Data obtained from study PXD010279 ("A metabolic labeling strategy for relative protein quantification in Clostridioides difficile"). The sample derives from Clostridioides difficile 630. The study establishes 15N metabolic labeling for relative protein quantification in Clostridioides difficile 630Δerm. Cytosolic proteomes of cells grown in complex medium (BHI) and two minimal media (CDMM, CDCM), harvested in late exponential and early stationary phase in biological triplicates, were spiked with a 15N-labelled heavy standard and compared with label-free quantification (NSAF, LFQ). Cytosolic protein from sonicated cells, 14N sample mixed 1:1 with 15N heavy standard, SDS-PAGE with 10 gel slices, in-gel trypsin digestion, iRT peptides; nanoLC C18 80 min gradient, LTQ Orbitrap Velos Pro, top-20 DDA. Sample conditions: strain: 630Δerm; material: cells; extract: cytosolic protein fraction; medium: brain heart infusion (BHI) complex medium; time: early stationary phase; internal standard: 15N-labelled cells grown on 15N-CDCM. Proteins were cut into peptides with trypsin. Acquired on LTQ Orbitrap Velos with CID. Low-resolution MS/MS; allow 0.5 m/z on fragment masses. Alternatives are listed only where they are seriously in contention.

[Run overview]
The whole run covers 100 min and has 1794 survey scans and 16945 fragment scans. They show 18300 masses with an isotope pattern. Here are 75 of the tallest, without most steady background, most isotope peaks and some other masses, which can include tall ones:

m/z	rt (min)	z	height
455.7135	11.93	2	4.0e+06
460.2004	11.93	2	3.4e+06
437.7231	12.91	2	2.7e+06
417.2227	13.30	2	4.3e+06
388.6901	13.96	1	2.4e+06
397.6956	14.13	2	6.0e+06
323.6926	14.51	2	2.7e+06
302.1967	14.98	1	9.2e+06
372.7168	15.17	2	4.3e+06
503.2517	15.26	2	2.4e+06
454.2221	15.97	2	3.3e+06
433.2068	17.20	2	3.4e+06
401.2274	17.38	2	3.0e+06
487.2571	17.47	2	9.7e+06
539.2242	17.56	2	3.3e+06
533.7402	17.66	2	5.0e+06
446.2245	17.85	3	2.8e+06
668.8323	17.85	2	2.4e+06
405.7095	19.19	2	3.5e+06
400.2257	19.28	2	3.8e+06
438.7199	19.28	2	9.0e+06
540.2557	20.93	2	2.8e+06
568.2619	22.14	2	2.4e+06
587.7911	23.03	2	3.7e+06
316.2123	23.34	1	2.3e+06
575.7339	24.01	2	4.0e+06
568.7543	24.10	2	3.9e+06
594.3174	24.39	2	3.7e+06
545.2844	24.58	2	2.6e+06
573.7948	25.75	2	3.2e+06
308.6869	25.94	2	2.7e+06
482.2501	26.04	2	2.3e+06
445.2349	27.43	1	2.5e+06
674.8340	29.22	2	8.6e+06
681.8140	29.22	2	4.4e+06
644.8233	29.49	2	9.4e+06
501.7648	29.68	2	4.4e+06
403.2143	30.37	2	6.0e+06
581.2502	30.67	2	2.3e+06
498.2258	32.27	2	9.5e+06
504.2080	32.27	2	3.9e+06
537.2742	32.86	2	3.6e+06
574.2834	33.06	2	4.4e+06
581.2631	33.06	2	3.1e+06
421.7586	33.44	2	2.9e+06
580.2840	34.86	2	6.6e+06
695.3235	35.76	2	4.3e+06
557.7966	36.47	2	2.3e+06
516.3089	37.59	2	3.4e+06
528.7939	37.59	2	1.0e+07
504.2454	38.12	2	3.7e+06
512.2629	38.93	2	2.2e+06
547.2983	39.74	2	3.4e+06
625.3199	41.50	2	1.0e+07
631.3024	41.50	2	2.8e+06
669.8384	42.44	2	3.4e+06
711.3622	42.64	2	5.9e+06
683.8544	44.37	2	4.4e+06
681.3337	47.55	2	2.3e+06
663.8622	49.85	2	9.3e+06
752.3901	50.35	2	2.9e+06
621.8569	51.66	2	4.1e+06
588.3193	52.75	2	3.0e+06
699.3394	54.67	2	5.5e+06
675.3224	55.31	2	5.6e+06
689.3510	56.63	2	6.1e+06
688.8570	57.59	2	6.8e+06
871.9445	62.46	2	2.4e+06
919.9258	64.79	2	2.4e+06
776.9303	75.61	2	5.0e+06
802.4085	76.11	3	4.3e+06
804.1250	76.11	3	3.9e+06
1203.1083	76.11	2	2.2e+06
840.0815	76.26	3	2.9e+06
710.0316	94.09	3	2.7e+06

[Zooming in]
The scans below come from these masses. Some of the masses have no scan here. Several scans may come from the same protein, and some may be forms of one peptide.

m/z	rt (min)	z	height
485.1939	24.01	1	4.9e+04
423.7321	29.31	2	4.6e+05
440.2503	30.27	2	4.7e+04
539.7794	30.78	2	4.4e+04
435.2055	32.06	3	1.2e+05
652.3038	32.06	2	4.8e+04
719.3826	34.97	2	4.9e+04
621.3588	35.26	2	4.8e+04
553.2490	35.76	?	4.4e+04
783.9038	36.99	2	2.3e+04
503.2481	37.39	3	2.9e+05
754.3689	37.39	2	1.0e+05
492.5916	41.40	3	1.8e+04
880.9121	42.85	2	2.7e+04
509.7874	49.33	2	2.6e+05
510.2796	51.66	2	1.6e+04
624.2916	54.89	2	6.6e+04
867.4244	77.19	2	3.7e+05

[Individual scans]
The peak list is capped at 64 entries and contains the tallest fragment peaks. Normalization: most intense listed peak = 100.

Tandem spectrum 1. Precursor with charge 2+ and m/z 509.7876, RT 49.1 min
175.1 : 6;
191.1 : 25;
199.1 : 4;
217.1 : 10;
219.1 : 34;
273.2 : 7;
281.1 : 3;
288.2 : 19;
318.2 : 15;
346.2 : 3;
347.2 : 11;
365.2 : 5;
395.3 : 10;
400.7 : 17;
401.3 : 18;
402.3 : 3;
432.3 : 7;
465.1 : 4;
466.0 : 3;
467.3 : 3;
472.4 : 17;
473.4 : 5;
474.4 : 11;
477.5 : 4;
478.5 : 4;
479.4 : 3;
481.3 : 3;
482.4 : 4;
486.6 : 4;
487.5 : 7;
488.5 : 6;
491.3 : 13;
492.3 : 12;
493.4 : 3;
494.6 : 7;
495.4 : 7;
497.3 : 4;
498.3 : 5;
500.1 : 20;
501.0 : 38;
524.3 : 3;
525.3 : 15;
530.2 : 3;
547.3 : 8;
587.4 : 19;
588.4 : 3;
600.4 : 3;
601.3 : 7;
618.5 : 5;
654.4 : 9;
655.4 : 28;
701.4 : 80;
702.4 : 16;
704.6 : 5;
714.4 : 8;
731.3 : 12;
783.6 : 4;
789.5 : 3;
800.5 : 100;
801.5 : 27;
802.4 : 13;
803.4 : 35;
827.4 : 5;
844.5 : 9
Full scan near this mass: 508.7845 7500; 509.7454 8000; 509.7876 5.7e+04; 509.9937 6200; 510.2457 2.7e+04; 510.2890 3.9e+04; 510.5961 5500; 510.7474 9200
Shortlist:
1. AFVNDAILR - almost certain, 99%
Annotated peaks: y1+ at 175.1; a2+ at 191.1; b2+ at 219.1; y2+ at 288.2; b3+ at 318.2; y7++ at 400.7; y3+ at 401.3; y3+ 13C at 402.3; b4+ at 432.3; y4+ at 472.4; y4+ 13C at 473.4; y8++ at 474.4; precursor-H2O++ at 501.0; b5-NH3+ at 530.2; b5+ at 547.3; y5+ at 587.4; y5+ 13C at 588.4; b6-NH3+ at 601.3; b6+ at 618.5; y6+ at 701.4; y6+ 13C at 702.4; b7-NH3+ at 714.4; b7+ at 731.3; y7-NH3+ at 783.6; y7+ at 800.5; y7+ 13C at 801.5; b8-NH3+ at 827.4; b8+ at 844.5

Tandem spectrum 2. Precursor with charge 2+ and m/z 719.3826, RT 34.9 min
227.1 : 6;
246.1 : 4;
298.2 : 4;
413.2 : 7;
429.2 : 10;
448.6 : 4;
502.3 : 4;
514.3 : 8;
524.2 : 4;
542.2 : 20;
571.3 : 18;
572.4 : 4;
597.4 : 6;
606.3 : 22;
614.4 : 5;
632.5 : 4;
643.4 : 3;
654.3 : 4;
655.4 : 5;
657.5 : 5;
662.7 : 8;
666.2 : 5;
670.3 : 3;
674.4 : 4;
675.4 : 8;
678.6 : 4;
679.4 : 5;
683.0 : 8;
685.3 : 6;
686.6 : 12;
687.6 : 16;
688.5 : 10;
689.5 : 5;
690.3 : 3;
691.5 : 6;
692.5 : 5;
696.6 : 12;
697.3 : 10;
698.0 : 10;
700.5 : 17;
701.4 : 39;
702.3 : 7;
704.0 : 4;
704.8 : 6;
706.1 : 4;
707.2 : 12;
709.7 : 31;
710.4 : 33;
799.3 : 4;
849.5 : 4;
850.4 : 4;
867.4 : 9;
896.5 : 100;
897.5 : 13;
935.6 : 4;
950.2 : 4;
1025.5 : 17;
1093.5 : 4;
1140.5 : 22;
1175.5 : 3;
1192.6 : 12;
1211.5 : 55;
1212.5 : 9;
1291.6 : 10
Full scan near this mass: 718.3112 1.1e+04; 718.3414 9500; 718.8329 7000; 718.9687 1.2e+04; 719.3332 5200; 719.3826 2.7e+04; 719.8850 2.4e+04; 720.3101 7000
Shortlist:
1. IIADEPNNPEVVK - almost certain, 99%
Annotated peaks: b2+ at 227.1; y2+ at 246.1; b3+ at 298.2; b4+ at 413.2; a5+ at 514.3; b5-H2O+ at 524.2; b5+ at 542.2; y5+ at 571.3; y5+ 13C at 572.4; y11++ at 606.3; y12++ at 662.7; y6+ at 685.3; precursor-H2O++ at 710.4; y7+ at 799.3; b8-H2O+ at 849.5; b8+ at 867.4; y8+ at 896.5; y8+ 13C at 897.5; y9+ at 1025.5; b10+ at 1093.5; y10+ at 1140.5; b11-NH3+ at 1175.5; b11+ at 1192.6; y11+ at 1211.5; y11+ 13C at 1212.5; b12+ at 1291.6

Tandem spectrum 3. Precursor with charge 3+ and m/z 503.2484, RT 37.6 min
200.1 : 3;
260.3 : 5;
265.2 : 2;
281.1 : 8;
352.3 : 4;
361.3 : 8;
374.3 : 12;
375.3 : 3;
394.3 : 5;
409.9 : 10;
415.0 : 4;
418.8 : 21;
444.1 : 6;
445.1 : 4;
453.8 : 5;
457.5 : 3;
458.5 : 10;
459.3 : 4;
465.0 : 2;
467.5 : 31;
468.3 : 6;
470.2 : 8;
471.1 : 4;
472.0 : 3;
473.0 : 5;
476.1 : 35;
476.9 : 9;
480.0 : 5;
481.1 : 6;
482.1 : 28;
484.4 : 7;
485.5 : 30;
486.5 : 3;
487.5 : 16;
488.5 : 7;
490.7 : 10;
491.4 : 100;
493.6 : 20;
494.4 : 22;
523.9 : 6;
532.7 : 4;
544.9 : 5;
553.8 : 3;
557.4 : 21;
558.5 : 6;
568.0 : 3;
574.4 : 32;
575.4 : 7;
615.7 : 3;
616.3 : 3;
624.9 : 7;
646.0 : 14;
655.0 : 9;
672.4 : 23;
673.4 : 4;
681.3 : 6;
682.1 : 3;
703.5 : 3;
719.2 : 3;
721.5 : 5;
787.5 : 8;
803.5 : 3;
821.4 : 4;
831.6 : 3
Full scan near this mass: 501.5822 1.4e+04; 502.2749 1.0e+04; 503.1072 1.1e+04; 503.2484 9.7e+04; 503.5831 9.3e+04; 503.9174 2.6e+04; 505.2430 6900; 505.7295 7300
Shortlist:
1. AKDEIDDM(+15.99)SINLK - almost certain, 99%
Annotated peaks: b2+ at 200.1; y2+ at 260.3; y6++ at 361.3; y3+ at 374.3; y3+ 13C at 375.3; b7++ at 394.3; y7-H2O++ at 409.9; y7++ at 418.8; y8-H2O++ or b8++ at 467.5; y8++ at 476.1; y4+ at 487.5; b5+ at 557.4; b5+ 13C at 558.5; b10++ at 568.0; y5+ at 574.4; y5+ 13C at 575.4; b11++ at 624.9; y11-H2O++ at 646.0; y11++ at 655.0; b6+ at 672.4; b6+ 13C at 673.4; y6+ at 721.5; b7+ at 787.5

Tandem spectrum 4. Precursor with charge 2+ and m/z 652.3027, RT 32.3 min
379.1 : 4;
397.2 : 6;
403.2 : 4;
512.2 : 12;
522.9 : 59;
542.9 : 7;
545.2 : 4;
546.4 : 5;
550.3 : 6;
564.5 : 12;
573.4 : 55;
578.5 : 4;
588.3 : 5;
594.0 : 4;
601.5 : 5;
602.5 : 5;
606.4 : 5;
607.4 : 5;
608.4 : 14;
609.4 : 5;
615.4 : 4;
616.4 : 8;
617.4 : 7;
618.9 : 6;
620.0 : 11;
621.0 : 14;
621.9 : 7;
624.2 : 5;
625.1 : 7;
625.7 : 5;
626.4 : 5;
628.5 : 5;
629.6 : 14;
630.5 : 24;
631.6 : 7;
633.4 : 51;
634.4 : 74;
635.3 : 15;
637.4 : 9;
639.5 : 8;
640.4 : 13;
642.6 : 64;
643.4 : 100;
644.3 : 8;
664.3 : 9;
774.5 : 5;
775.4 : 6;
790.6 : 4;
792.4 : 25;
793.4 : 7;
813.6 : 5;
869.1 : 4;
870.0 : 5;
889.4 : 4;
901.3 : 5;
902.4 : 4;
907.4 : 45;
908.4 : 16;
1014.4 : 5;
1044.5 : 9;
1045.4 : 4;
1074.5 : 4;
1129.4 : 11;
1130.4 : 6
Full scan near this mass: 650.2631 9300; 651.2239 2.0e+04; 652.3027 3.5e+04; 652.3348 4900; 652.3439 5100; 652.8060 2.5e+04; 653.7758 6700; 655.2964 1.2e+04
Shortlist:
1. SATHDQNFLDR - almost certain, 99%
Annotated peaks: b4-H2O+ at 379.1; b4+ at 397.2; y3+ at 403.2; b5+ at 512.2; y8++ at 522.9; y4+ at 550.3; y9-H2O++ at 564.5; y9++ at 573.4; b6+ at 640.4; precursor-H2O++ at 643.4; y5+ at 664.3; y6-H2O+ at 774.5; y6-NH3+ at 775.4; y6+ at 792.4; y6+ 13C at 793.4; y7-H2O+ at 889.4; b8+ at 901.3; y7+ at 907.4; y7+ 13C at 908.4; b9+ at 1014.4; y8+ at 1044.5; y8+ 13C at 1045.4; b10+ at 1129.4; b10+ 13C at 1130.4

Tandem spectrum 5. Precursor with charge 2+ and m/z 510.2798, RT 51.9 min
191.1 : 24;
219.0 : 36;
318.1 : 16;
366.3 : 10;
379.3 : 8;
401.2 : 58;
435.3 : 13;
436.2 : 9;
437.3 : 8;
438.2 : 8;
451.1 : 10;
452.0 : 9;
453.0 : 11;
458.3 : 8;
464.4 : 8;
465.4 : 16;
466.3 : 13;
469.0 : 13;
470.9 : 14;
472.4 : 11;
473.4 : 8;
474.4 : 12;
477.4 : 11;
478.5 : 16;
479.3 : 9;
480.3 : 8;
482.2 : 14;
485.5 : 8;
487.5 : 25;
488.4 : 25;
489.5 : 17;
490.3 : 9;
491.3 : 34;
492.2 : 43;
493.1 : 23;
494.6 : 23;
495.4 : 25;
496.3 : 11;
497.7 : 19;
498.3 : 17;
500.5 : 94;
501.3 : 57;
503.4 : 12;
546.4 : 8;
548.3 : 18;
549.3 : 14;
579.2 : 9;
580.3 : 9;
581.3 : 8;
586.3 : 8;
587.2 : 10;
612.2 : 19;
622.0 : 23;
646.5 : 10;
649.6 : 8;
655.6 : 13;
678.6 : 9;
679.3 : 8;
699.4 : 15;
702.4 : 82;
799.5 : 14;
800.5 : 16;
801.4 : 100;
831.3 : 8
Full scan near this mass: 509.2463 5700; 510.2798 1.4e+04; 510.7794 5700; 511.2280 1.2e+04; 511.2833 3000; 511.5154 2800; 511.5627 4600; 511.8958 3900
Against scan 1, the neutral mass is about 0.98 Da heavier. Shared peaks include scan 1's b2+, b3+, y4+ and y5+.
Shortlist:
1. AFVN(+0.98)DAILR - almost certain, 98%
Annotated peaks: a2+ at 191.1; b2+ at 219.0; b3+ at 318.1; y3+ or y7++ at 401.2; y4+ at 472.4; precursor-H2O++ at 501.3; y5+ at 587.2; y6+ at 702.4; y7+ at 801.4

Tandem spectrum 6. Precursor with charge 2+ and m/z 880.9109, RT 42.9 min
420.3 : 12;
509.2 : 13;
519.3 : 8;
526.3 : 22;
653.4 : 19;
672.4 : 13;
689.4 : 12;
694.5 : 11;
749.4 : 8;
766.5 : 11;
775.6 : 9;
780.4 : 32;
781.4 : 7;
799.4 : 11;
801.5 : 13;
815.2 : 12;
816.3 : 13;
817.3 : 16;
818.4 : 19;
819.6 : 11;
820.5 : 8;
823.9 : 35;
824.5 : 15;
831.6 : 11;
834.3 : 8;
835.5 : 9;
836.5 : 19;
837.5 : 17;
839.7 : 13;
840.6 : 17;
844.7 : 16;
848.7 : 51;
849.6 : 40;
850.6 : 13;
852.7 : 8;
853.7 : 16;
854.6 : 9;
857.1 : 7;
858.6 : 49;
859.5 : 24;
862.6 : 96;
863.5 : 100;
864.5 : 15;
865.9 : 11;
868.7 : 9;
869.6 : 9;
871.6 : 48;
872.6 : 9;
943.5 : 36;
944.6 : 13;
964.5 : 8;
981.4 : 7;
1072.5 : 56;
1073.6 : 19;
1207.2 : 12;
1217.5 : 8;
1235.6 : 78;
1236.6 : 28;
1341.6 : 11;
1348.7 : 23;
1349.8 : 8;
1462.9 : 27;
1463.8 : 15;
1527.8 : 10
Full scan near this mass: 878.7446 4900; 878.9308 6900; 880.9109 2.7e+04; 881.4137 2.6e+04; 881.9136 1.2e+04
Shortlist:
1. NPSNLYEYNM(+15.99)VSVSK - almost certain, 99%
Annotated peaks: y4+ at 420.3; b5-NH3+ at 509.2; y5+ at 519.3; b5+ at 526.3; b6-NH3+ at 672.4; b6+ at 689.4; y13++ at 775.6; y7+ at 780.4; y7+ 13C at 781.4; b7-NH3+ at 801.5; b7+ at 818.4; b7+ 13C at 819.6; y14++ at 823.9; precursor-H2O++ at 871.6; y8+ at 943.5; y8+ 13C at 944.6; b8-NH3+ at 964.5; b8+ at 981.4; y9+ at 1072.5; y9+ 13C at 1073.6; y10-H2O+ at 1217.5; y10+ at 1235.6; y10+ 13C at 1236.6; b11+ at 1341.6; y11+ at 1348.7; y11+ 13C at 1349.8; y12+ at 1462.9; y12+ 13C at 1463.8; b13+ at 1527.8

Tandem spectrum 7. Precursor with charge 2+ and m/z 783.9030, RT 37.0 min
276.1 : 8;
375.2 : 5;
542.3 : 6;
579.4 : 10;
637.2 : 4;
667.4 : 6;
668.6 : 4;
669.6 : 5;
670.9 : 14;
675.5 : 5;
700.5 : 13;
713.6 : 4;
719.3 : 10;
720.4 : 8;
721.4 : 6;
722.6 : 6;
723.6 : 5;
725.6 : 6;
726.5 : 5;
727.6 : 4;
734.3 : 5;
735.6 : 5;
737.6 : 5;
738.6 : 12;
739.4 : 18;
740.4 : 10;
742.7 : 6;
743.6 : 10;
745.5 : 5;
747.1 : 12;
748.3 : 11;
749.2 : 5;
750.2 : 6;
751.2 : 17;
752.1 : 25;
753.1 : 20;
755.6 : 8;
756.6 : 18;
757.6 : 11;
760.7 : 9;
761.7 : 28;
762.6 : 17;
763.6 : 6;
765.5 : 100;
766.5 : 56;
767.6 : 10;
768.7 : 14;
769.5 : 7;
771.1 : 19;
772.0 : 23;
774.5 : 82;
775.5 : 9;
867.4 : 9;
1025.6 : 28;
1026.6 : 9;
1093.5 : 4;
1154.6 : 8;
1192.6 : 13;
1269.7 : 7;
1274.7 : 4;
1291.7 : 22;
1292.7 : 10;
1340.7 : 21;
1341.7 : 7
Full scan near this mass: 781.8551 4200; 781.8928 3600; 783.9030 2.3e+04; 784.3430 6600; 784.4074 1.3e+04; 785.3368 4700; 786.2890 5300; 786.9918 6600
Relative to scan 2, the neutral mass is about 129.04 Da heavier. Shared peaks include that scan's b5+, b8+, b10+, b11+ and b12+. Shifted by that mass: scan 2's y2+ to 375.2 (y3+ here), y5+ to 700.5 (y6+ here), y8+ to 1025.6 (y9+ here), y9+ to 1154.6 (y10+ here), y10+ to 1269.7 (y11+ here).
Shortlist:
1. IIADEPNNPEVVKE - almost certain, 99%
Annotated peaks: y2+ at 276.1; y3+ at 375.2; b5+ at 542.3; y12++ at 670.9; y6+ at 700.5; precursor-H2O++ at 774.5; b8+ at 867.4; y9+ at 1025.6; y9+ 13C at 1026.6; b10+ at 1093.5; y10+ at 1154.6; b11+ at 1192.6; y11+ at 1269.7; b12-NH3+ at 1274.7; b12+ at 1291.7; b12+ 13C at 1292.7; y12+ at 1340.7; y12+ 13C at 1341.7

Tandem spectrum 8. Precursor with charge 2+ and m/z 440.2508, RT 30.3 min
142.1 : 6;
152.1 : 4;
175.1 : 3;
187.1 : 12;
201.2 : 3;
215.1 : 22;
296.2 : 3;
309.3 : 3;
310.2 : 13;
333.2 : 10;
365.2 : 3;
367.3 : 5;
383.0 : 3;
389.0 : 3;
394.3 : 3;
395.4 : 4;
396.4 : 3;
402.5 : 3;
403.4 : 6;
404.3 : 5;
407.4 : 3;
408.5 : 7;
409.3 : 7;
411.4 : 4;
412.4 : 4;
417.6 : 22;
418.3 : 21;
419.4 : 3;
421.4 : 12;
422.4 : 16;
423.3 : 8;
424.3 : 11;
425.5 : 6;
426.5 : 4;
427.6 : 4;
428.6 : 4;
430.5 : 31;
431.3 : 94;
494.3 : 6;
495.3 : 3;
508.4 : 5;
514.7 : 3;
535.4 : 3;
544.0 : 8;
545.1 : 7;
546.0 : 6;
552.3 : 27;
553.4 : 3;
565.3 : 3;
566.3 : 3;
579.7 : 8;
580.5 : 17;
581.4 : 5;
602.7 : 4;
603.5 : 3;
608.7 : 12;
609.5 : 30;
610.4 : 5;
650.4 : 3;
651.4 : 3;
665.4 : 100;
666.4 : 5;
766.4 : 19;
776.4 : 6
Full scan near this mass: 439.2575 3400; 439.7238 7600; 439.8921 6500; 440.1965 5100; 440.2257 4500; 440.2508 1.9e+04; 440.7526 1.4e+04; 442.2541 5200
Shortlist:
1. LTIQNYK - almost certain, 98%
Annotated peaks: a2+ at 187.1; b2+ at 215.1; y2+ or b3-H2O+ at 310.2; y5++ at 333.2; y3+ at 424.3; precursor-H2O++ at 431.3; y4+ at 552.3; y5+ at 665.4; y5+ 13C at 666.4; y6+ at 766.4

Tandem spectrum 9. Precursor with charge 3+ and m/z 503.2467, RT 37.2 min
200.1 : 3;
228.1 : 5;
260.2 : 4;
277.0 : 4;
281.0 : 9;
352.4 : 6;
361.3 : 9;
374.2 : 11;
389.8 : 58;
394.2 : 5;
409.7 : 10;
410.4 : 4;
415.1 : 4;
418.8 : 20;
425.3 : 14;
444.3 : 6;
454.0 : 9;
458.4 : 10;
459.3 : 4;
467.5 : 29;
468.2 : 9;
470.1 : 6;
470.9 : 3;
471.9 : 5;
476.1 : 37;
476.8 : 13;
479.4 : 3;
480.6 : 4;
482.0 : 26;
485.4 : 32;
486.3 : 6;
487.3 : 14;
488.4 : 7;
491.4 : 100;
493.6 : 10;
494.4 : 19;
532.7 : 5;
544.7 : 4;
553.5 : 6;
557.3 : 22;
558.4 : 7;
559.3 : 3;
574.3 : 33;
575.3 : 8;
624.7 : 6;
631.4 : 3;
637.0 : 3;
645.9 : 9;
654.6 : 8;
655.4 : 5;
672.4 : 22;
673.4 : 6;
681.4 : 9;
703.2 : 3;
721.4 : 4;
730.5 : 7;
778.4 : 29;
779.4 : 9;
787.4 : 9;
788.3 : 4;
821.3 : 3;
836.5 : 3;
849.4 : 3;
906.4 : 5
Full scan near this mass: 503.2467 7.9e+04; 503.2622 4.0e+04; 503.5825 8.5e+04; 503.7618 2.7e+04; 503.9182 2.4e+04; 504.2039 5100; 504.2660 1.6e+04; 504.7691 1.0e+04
The same precursor as scan 3 and at about the same time. Shared peaks include scan 3's y2+, y3+, y4+, y5+, y6+, y6++, y7++ and y8++.
Shortlist:
1. AKDEIDDM(+15.99)SINLK - almost certain, 99%
Annotated peaks: b2+ at 200.1; y2+ at 260.2; y6++ at 361.3; y3+ at 374.2; b7++ at 394.2; y7++ at 418.8; b4+ at 444.3; y8-H2O++ or b8++ at 467.5; y8++ at 476.1; y4+ at 487.3; b5+ at 557.3; b5+ 13C at 558.4; y5+ at 574.3; y5+ 13C at 575.3; b11++ at 624.7; y11-H2O++ at 645.9; b6+ at 672.4; b6+ 13C at 673.4; b12++ at 681.4; y6+ at 721.4; b7+ at 787.4; b7+ 13C at 788.3; y7+ at 836.5

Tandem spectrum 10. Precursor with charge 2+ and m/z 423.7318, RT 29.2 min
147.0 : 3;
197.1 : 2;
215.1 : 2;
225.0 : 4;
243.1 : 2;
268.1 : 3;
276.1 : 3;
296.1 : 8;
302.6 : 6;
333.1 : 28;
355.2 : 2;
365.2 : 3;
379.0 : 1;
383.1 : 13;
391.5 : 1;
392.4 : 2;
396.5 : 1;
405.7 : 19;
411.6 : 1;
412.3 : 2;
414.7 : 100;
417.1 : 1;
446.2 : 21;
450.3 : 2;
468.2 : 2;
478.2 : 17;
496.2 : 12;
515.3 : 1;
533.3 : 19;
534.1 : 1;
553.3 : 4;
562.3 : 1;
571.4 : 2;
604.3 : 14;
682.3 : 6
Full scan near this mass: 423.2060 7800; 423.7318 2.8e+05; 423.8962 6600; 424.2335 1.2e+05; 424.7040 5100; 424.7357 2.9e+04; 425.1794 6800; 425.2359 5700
Shortlist:
1. ELASLGEK - almost certain, 99%
Annotated peaks: y1+ at 147.0; b2-H2O+ at 225.0; y2+ at 276.1; b3-H2O+ at 296.1; y6++ at 302.6; y3+ at 333.1; b4-H2O+ at 383.1; precursor-H2O++ at 414.7; y4+ at 446.2; b5-H2O+ at 496.2; y5+ at 533.3; y5+ 13C at 534.1; b6-H2O+ at 553.3; y6+ at 604.3; b7-H2O+ at 682.3

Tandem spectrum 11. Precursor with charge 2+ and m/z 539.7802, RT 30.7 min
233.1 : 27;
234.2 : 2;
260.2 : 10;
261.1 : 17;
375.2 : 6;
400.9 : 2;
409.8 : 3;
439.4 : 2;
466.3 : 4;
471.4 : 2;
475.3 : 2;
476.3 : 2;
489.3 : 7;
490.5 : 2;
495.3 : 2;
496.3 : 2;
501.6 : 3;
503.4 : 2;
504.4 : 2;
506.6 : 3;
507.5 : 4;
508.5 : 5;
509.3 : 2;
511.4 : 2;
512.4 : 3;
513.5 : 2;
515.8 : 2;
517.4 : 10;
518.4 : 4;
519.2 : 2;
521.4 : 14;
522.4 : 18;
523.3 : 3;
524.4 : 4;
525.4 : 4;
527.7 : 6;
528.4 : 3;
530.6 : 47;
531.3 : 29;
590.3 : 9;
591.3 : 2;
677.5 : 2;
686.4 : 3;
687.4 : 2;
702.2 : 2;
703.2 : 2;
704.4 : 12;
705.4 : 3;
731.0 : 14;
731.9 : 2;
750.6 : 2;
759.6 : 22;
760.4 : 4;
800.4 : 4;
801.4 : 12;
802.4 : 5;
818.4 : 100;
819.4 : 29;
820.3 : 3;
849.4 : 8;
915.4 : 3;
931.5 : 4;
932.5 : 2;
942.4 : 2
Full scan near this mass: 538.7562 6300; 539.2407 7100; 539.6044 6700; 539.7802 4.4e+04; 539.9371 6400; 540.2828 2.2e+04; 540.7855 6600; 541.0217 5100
Shortlist:
1. FINNTNDLK - almost certain, 99%
Annotated peaks: a2+ at 233.1; y2+ at 260.2; b2+ at 261.1; y7++ at 409.8; y8++ at 466.3; precursor-H2O++ at 530.6; y5+ or b5+ at 590.3; y6+ or b6+ at 704.4; y7-H2O+ at 800.4; b7-H2O+ or y7-NH3+ at 801.4; y7+ at 818.4; b8-NH3+ at 915.4; y8+ at 931.5; b8+ at 932.5

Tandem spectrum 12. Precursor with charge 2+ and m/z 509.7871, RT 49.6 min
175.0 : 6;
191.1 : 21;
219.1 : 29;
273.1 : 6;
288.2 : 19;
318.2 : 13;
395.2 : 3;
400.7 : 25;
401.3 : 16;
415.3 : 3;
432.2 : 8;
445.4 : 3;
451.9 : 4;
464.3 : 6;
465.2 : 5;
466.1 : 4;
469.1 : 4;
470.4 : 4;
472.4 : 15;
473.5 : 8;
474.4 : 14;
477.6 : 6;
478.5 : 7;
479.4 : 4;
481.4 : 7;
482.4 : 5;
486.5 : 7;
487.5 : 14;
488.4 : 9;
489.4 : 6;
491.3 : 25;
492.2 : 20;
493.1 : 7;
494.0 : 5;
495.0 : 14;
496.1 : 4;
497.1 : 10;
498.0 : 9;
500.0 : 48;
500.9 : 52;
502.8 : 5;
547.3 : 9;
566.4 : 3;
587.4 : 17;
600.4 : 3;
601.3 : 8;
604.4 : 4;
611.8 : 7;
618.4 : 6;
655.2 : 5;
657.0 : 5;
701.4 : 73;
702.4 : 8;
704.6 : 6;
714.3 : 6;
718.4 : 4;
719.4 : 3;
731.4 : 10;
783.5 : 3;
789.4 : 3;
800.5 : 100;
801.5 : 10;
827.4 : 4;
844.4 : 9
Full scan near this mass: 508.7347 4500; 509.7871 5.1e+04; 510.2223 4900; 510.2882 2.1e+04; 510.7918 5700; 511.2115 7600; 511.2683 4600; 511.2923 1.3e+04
The same precursor as scan 1 and at about the same time. The peaks in common include scan 1's y2+, y3+, y4+, y5+, y6+, y7+, y7++ and y8++.
Shortlist:
1. AFVNDAILR - almost certain, 99%
Annotated peaks: a2+ at 191.1; b2+ at 219.1; y2+ at 288.2; b3+ at 318.2; y7++ at 400.7; y3+ at 401.3; b4-NH3+ at 415.3; b4+ at 432.2; y4+ at 472.4; y8++ at 474.4; precursor-H2O++ at 500.9; b5+ at 547.3; y5+ at 587.4; b6-H2O+ at 600.4; b6-NH3+ at 601.3; b6+ at 618.4; y6+ at 701.4; y6+ 13C at 702.4; b7-NH3+ at 714.3; b7+ at 731.4; y7-NH3+ at 783.5; y7+ at 800.5; y7+ 13C at 801.5; b8-NH3+ at 827.4; b8+ at 844.4

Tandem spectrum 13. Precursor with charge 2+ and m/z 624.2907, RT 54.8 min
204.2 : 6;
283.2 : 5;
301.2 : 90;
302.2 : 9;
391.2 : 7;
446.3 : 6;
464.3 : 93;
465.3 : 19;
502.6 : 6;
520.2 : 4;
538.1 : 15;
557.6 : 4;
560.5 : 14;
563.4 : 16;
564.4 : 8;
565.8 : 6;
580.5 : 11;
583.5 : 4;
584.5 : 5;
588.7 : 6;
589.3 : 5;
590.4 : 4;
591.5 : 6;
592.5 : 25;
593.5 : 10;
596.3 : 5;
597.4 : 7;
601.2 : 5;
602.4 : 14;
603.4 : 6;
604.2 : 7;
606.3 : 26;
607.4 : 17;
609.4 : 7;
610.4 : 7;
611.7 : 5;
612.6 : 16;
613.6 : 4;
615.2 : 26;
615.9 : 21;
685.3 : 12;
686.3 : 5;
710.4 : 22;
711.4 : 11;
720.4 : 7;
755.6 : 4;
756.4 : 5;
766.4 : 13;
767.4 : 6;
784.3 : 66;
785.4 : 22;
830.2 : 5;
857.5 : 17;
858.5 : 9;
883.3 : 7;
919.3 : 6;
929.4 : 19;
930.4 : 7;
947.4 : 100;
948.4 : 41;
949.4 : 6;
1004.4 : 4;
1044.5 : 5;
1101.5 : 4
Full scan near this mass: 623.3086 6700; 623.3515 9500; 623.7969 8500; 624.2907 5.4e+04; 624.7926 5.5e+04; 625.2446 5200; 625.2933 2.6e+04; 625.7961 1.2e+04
Shortlist:
1. AGDM(+15.99)FFVYPGK - almost certain, 99%
Annotated peaks: y2+ at 204.2; y3-H2O+ at 283.2; y3+ at 301.2; b4+ at 391.2; y4-H2O+ at 446.3; y4+ at 464.3; y4+ 13C at 465.3; b5-H2O+ at 520.2; b5+ at 538.1; y9++ at 560.5; y5+ at 563.4; y5+ 13C at 564.4; precursor-H2O++ at 615.2; b6+ at 685.3; b6+ 13C at 686.3; y6+ at 710.4; y6+ 13C at 711.4; a7+ at 756.4; b7-H2O+ at 766.4; b7-H2O+ 13C at 767.4; b7+ at 784.3; b7+ 13C at 785.4; y7+ at 857.5; y7+ 13C at 858.5; b8-H2O+ at 929.4; b8-H2O+ 13C at 930.4; b8+ at 947.4; b8+ 13C at 948.4; y8+ at 1004.4; b9+ at 1044.5

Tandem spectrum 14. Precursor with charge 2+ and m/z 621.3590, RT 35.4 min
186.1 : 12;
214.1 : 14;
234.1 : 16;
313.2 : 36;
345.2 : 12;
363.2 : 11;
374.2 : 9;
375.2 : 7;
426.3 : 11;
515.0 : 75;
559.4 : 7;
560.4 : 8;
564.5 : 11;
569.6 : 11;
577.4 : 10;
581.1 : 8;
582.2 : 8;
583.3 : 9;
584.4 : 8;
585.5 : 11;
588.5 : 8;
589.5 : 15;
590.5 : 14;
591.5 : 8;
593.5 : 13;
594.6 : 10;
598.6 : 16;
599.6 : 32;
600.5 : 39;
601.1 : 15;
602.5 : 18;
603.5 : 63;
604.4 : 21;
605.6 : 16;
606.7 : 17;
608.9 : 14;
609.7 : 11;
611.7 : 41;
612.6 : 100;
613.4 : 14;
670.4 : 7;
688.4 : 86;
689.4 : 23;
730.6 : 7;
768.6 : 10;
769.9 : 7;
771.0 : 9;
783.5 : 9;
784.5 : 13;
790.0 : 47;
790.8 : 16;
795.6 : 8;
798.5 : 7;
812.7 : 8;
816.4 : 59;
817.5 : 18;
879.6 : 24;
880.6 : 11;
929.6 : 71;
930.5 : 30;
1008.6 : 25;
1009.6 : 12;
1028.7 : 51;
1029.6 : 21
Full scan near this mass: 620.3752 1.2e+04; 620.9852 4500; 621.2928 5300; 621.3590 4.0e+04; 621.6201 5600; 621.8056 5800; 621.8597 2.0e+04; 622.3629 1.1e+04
Shortlist:
1. NVVLKPLDESK - almost certain, 99%
Annotated peaks: a2+ at 186.1; b2+ at 214.1; y2+ at 234.1; b3+ at 313.2; y3+ at 363.2; b4+ at 426.3; y9++ at 515.0; y10++ at 564.5; precursor-H2O++ at 612.6; y6-H2O+ at 670.4; y6+ at 688.4; y6+ 13C at 689.4; y7-H2O+ at 798.5; y7+ at 816.4; y7+ 13C at 817.5; b8+ at 879.6; b8+ 13C at 880.6; y8+ at 929.6; y8+ 13C at 930.5; b9+ at 1008.6; b9+ 13C at 1009.6; y9+ at 1028.7; y9+ 13C at 1029.6

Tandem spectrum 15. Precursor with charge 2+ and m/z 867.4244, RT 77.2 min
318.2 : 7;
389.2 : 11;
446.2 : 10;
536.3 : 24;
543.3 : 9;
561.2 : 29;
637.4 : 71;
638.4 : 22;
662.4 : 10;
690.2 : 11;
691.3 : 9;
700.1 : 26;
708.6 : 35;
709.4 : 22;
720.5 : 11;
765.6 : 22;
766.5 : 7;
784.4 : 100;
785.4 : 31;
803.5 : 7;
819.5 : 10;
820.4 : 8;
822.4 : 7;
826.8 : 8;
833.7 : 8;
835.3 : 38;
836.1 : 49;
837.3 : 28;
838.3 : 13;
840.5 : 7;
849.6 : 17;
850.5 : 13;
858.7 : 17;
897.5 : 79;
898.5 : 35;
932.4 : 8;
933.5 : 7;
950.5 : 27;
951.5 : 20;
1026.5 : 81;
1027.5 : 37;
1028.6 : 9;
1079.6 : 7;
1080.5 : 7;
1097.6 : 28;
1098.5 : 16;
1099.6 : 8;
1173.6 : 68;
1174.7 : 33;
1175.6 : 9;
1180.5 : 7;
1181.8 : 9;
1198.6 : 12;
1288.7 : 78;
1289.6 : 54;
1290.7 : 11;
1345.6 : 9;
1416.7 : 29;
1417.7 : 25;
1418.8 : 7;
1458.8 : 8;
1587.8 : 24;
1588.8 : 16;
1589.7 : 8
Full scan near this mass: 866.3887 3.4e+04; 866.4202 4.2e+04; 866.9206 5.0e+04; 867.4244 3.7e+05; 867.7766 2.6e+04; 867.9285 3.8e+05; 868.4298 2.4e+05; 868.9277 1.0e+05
Shortlist:
1. FGIQDFELFTM(+15.99)LEK - almost certain, 99%
Annotated peaks: b3+ at 318.2; y3+ at 389.2; b4+ at 446.2; y4+ at 536.3; b5-H2O+ at 543.3; b5+ at 561.2; y5+ at 637.4; y5+ 13C at 638.4; b6-H2O+ at 690.2; y11-H2O++ at 700.1; y12++ at 765.6; y6+ at 784.4; y6+ 13C at 785.4; b7-H2O+ at 819.5; precursor-H2O++ at 858.7; y7+ at 897.5; y7+ 13C at 898.5; b8-H2O+ at 932.4; b8+ at 950.5; b8+ 13C at 951.5; y8+ at 1026.5; y8+ 13C at 1027.5; b9-H2O+ at 1079.6; b9-NH3+ at 1080.5; b9+ at 1097.6; b9+ 13C at 1098.5; y9+ at 1173.6; y9+ 13C at 1174.7; b10-H2O+ at 1180.5; b10+ at 1198.6; y10+ at 1288.7; y10+ 13C at 1289.6; b11+ at 1345.6; y11+ at 1416.7; y11+ 13C at 1417.7; b12+ at 1458.8; b13+ at 1587.8; b13+ 13C at 1588.8

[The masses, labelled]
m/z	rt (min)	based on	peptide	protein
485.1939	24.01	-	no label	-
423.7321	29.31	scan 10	ELASLGEK	Glycoside hydrolase 123 catalytic domain-containing protein (Q182N4)
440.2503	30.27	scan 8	LTIQNYK	Glycoside hydrolase 123 catalytic domain-containing protein (Q182N4)
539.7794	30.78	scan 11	FINNTNDLK	Glycoside hydrolase 123 catalytic domain-containing protein (Q182N4)
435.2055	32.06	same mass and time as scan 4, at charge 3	SATHDQNFLDR	Glycoside hydrolase 123 catalytic domain-containing protein (Q182N4)
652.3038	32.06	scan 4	SATHDQNFLDR	Glycoside hydrolase 123 catalytic domain-containing protein (Q182N4)
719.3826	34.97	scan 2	IIADEPNNPEVVK	Glycoside hydrolase 123 catalytic domain-containing protein (Q182N4)
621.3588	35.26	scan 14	NVVLKPLDESK	Glycoside hydrolase 123 catalytic domain-containing protein (Q182N4)
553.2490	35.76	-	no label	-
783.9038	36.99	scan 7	IIADEPNNPEVVKE	Glycoside hydrolase 123 catalytic domain-containing protein (Q182N4)
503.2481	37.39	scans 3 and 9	AKDEIDDM(+15.99)SINLK	Glycoside hydrolase 123 catalytic domain-containing protein (Q182N4)
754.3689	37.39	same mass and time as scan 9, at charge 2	AKDEIDDM(+15.99)SINLK	Glycoside hydrolase 123 catalytic domain-containing protein (Q182N4)
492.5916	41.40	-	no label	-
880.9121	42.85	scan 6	NPSNLYEYNM(+15.99)VSVSK	Glycoside hydrolase 123 catalytic domain-containing protein (Q182N4)
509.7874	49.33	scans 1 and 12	AFVNDAILR	Glycoside hydrolase 123 catalytic domain-containing protein (Q182N4)
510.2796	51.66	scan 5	AFVN(+0.98)DAILR	Glycoside hydrolase 123 catalytic domain-containing protein (Q182N4)
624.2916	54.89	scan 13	AGDM(+15.99)FFVYPGK	Glycoside hydrolase 123 catalytic domain-containing protein (Q182N4)
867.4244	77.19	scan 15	FGIQDFELFTM(+15.99)LEK	Glycoside hydrolase 123 catalytic domain-containing protein (Q182N4)

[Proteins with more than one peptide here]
- Scans 1, 2, 3, 4, 5, 6, 7, 8, 9, 10, 11, 12, 13, 14 and 15: 12 peptides of Glycoside hydrolase 123 catalytic domain-containing protein (CD630_25470, Q182N4). These scans cover residues 99-107, 165-175, 210-217, 239-253, 321-329, 350-363, 381-411, 489-499 and 514-527 of its 582 residues.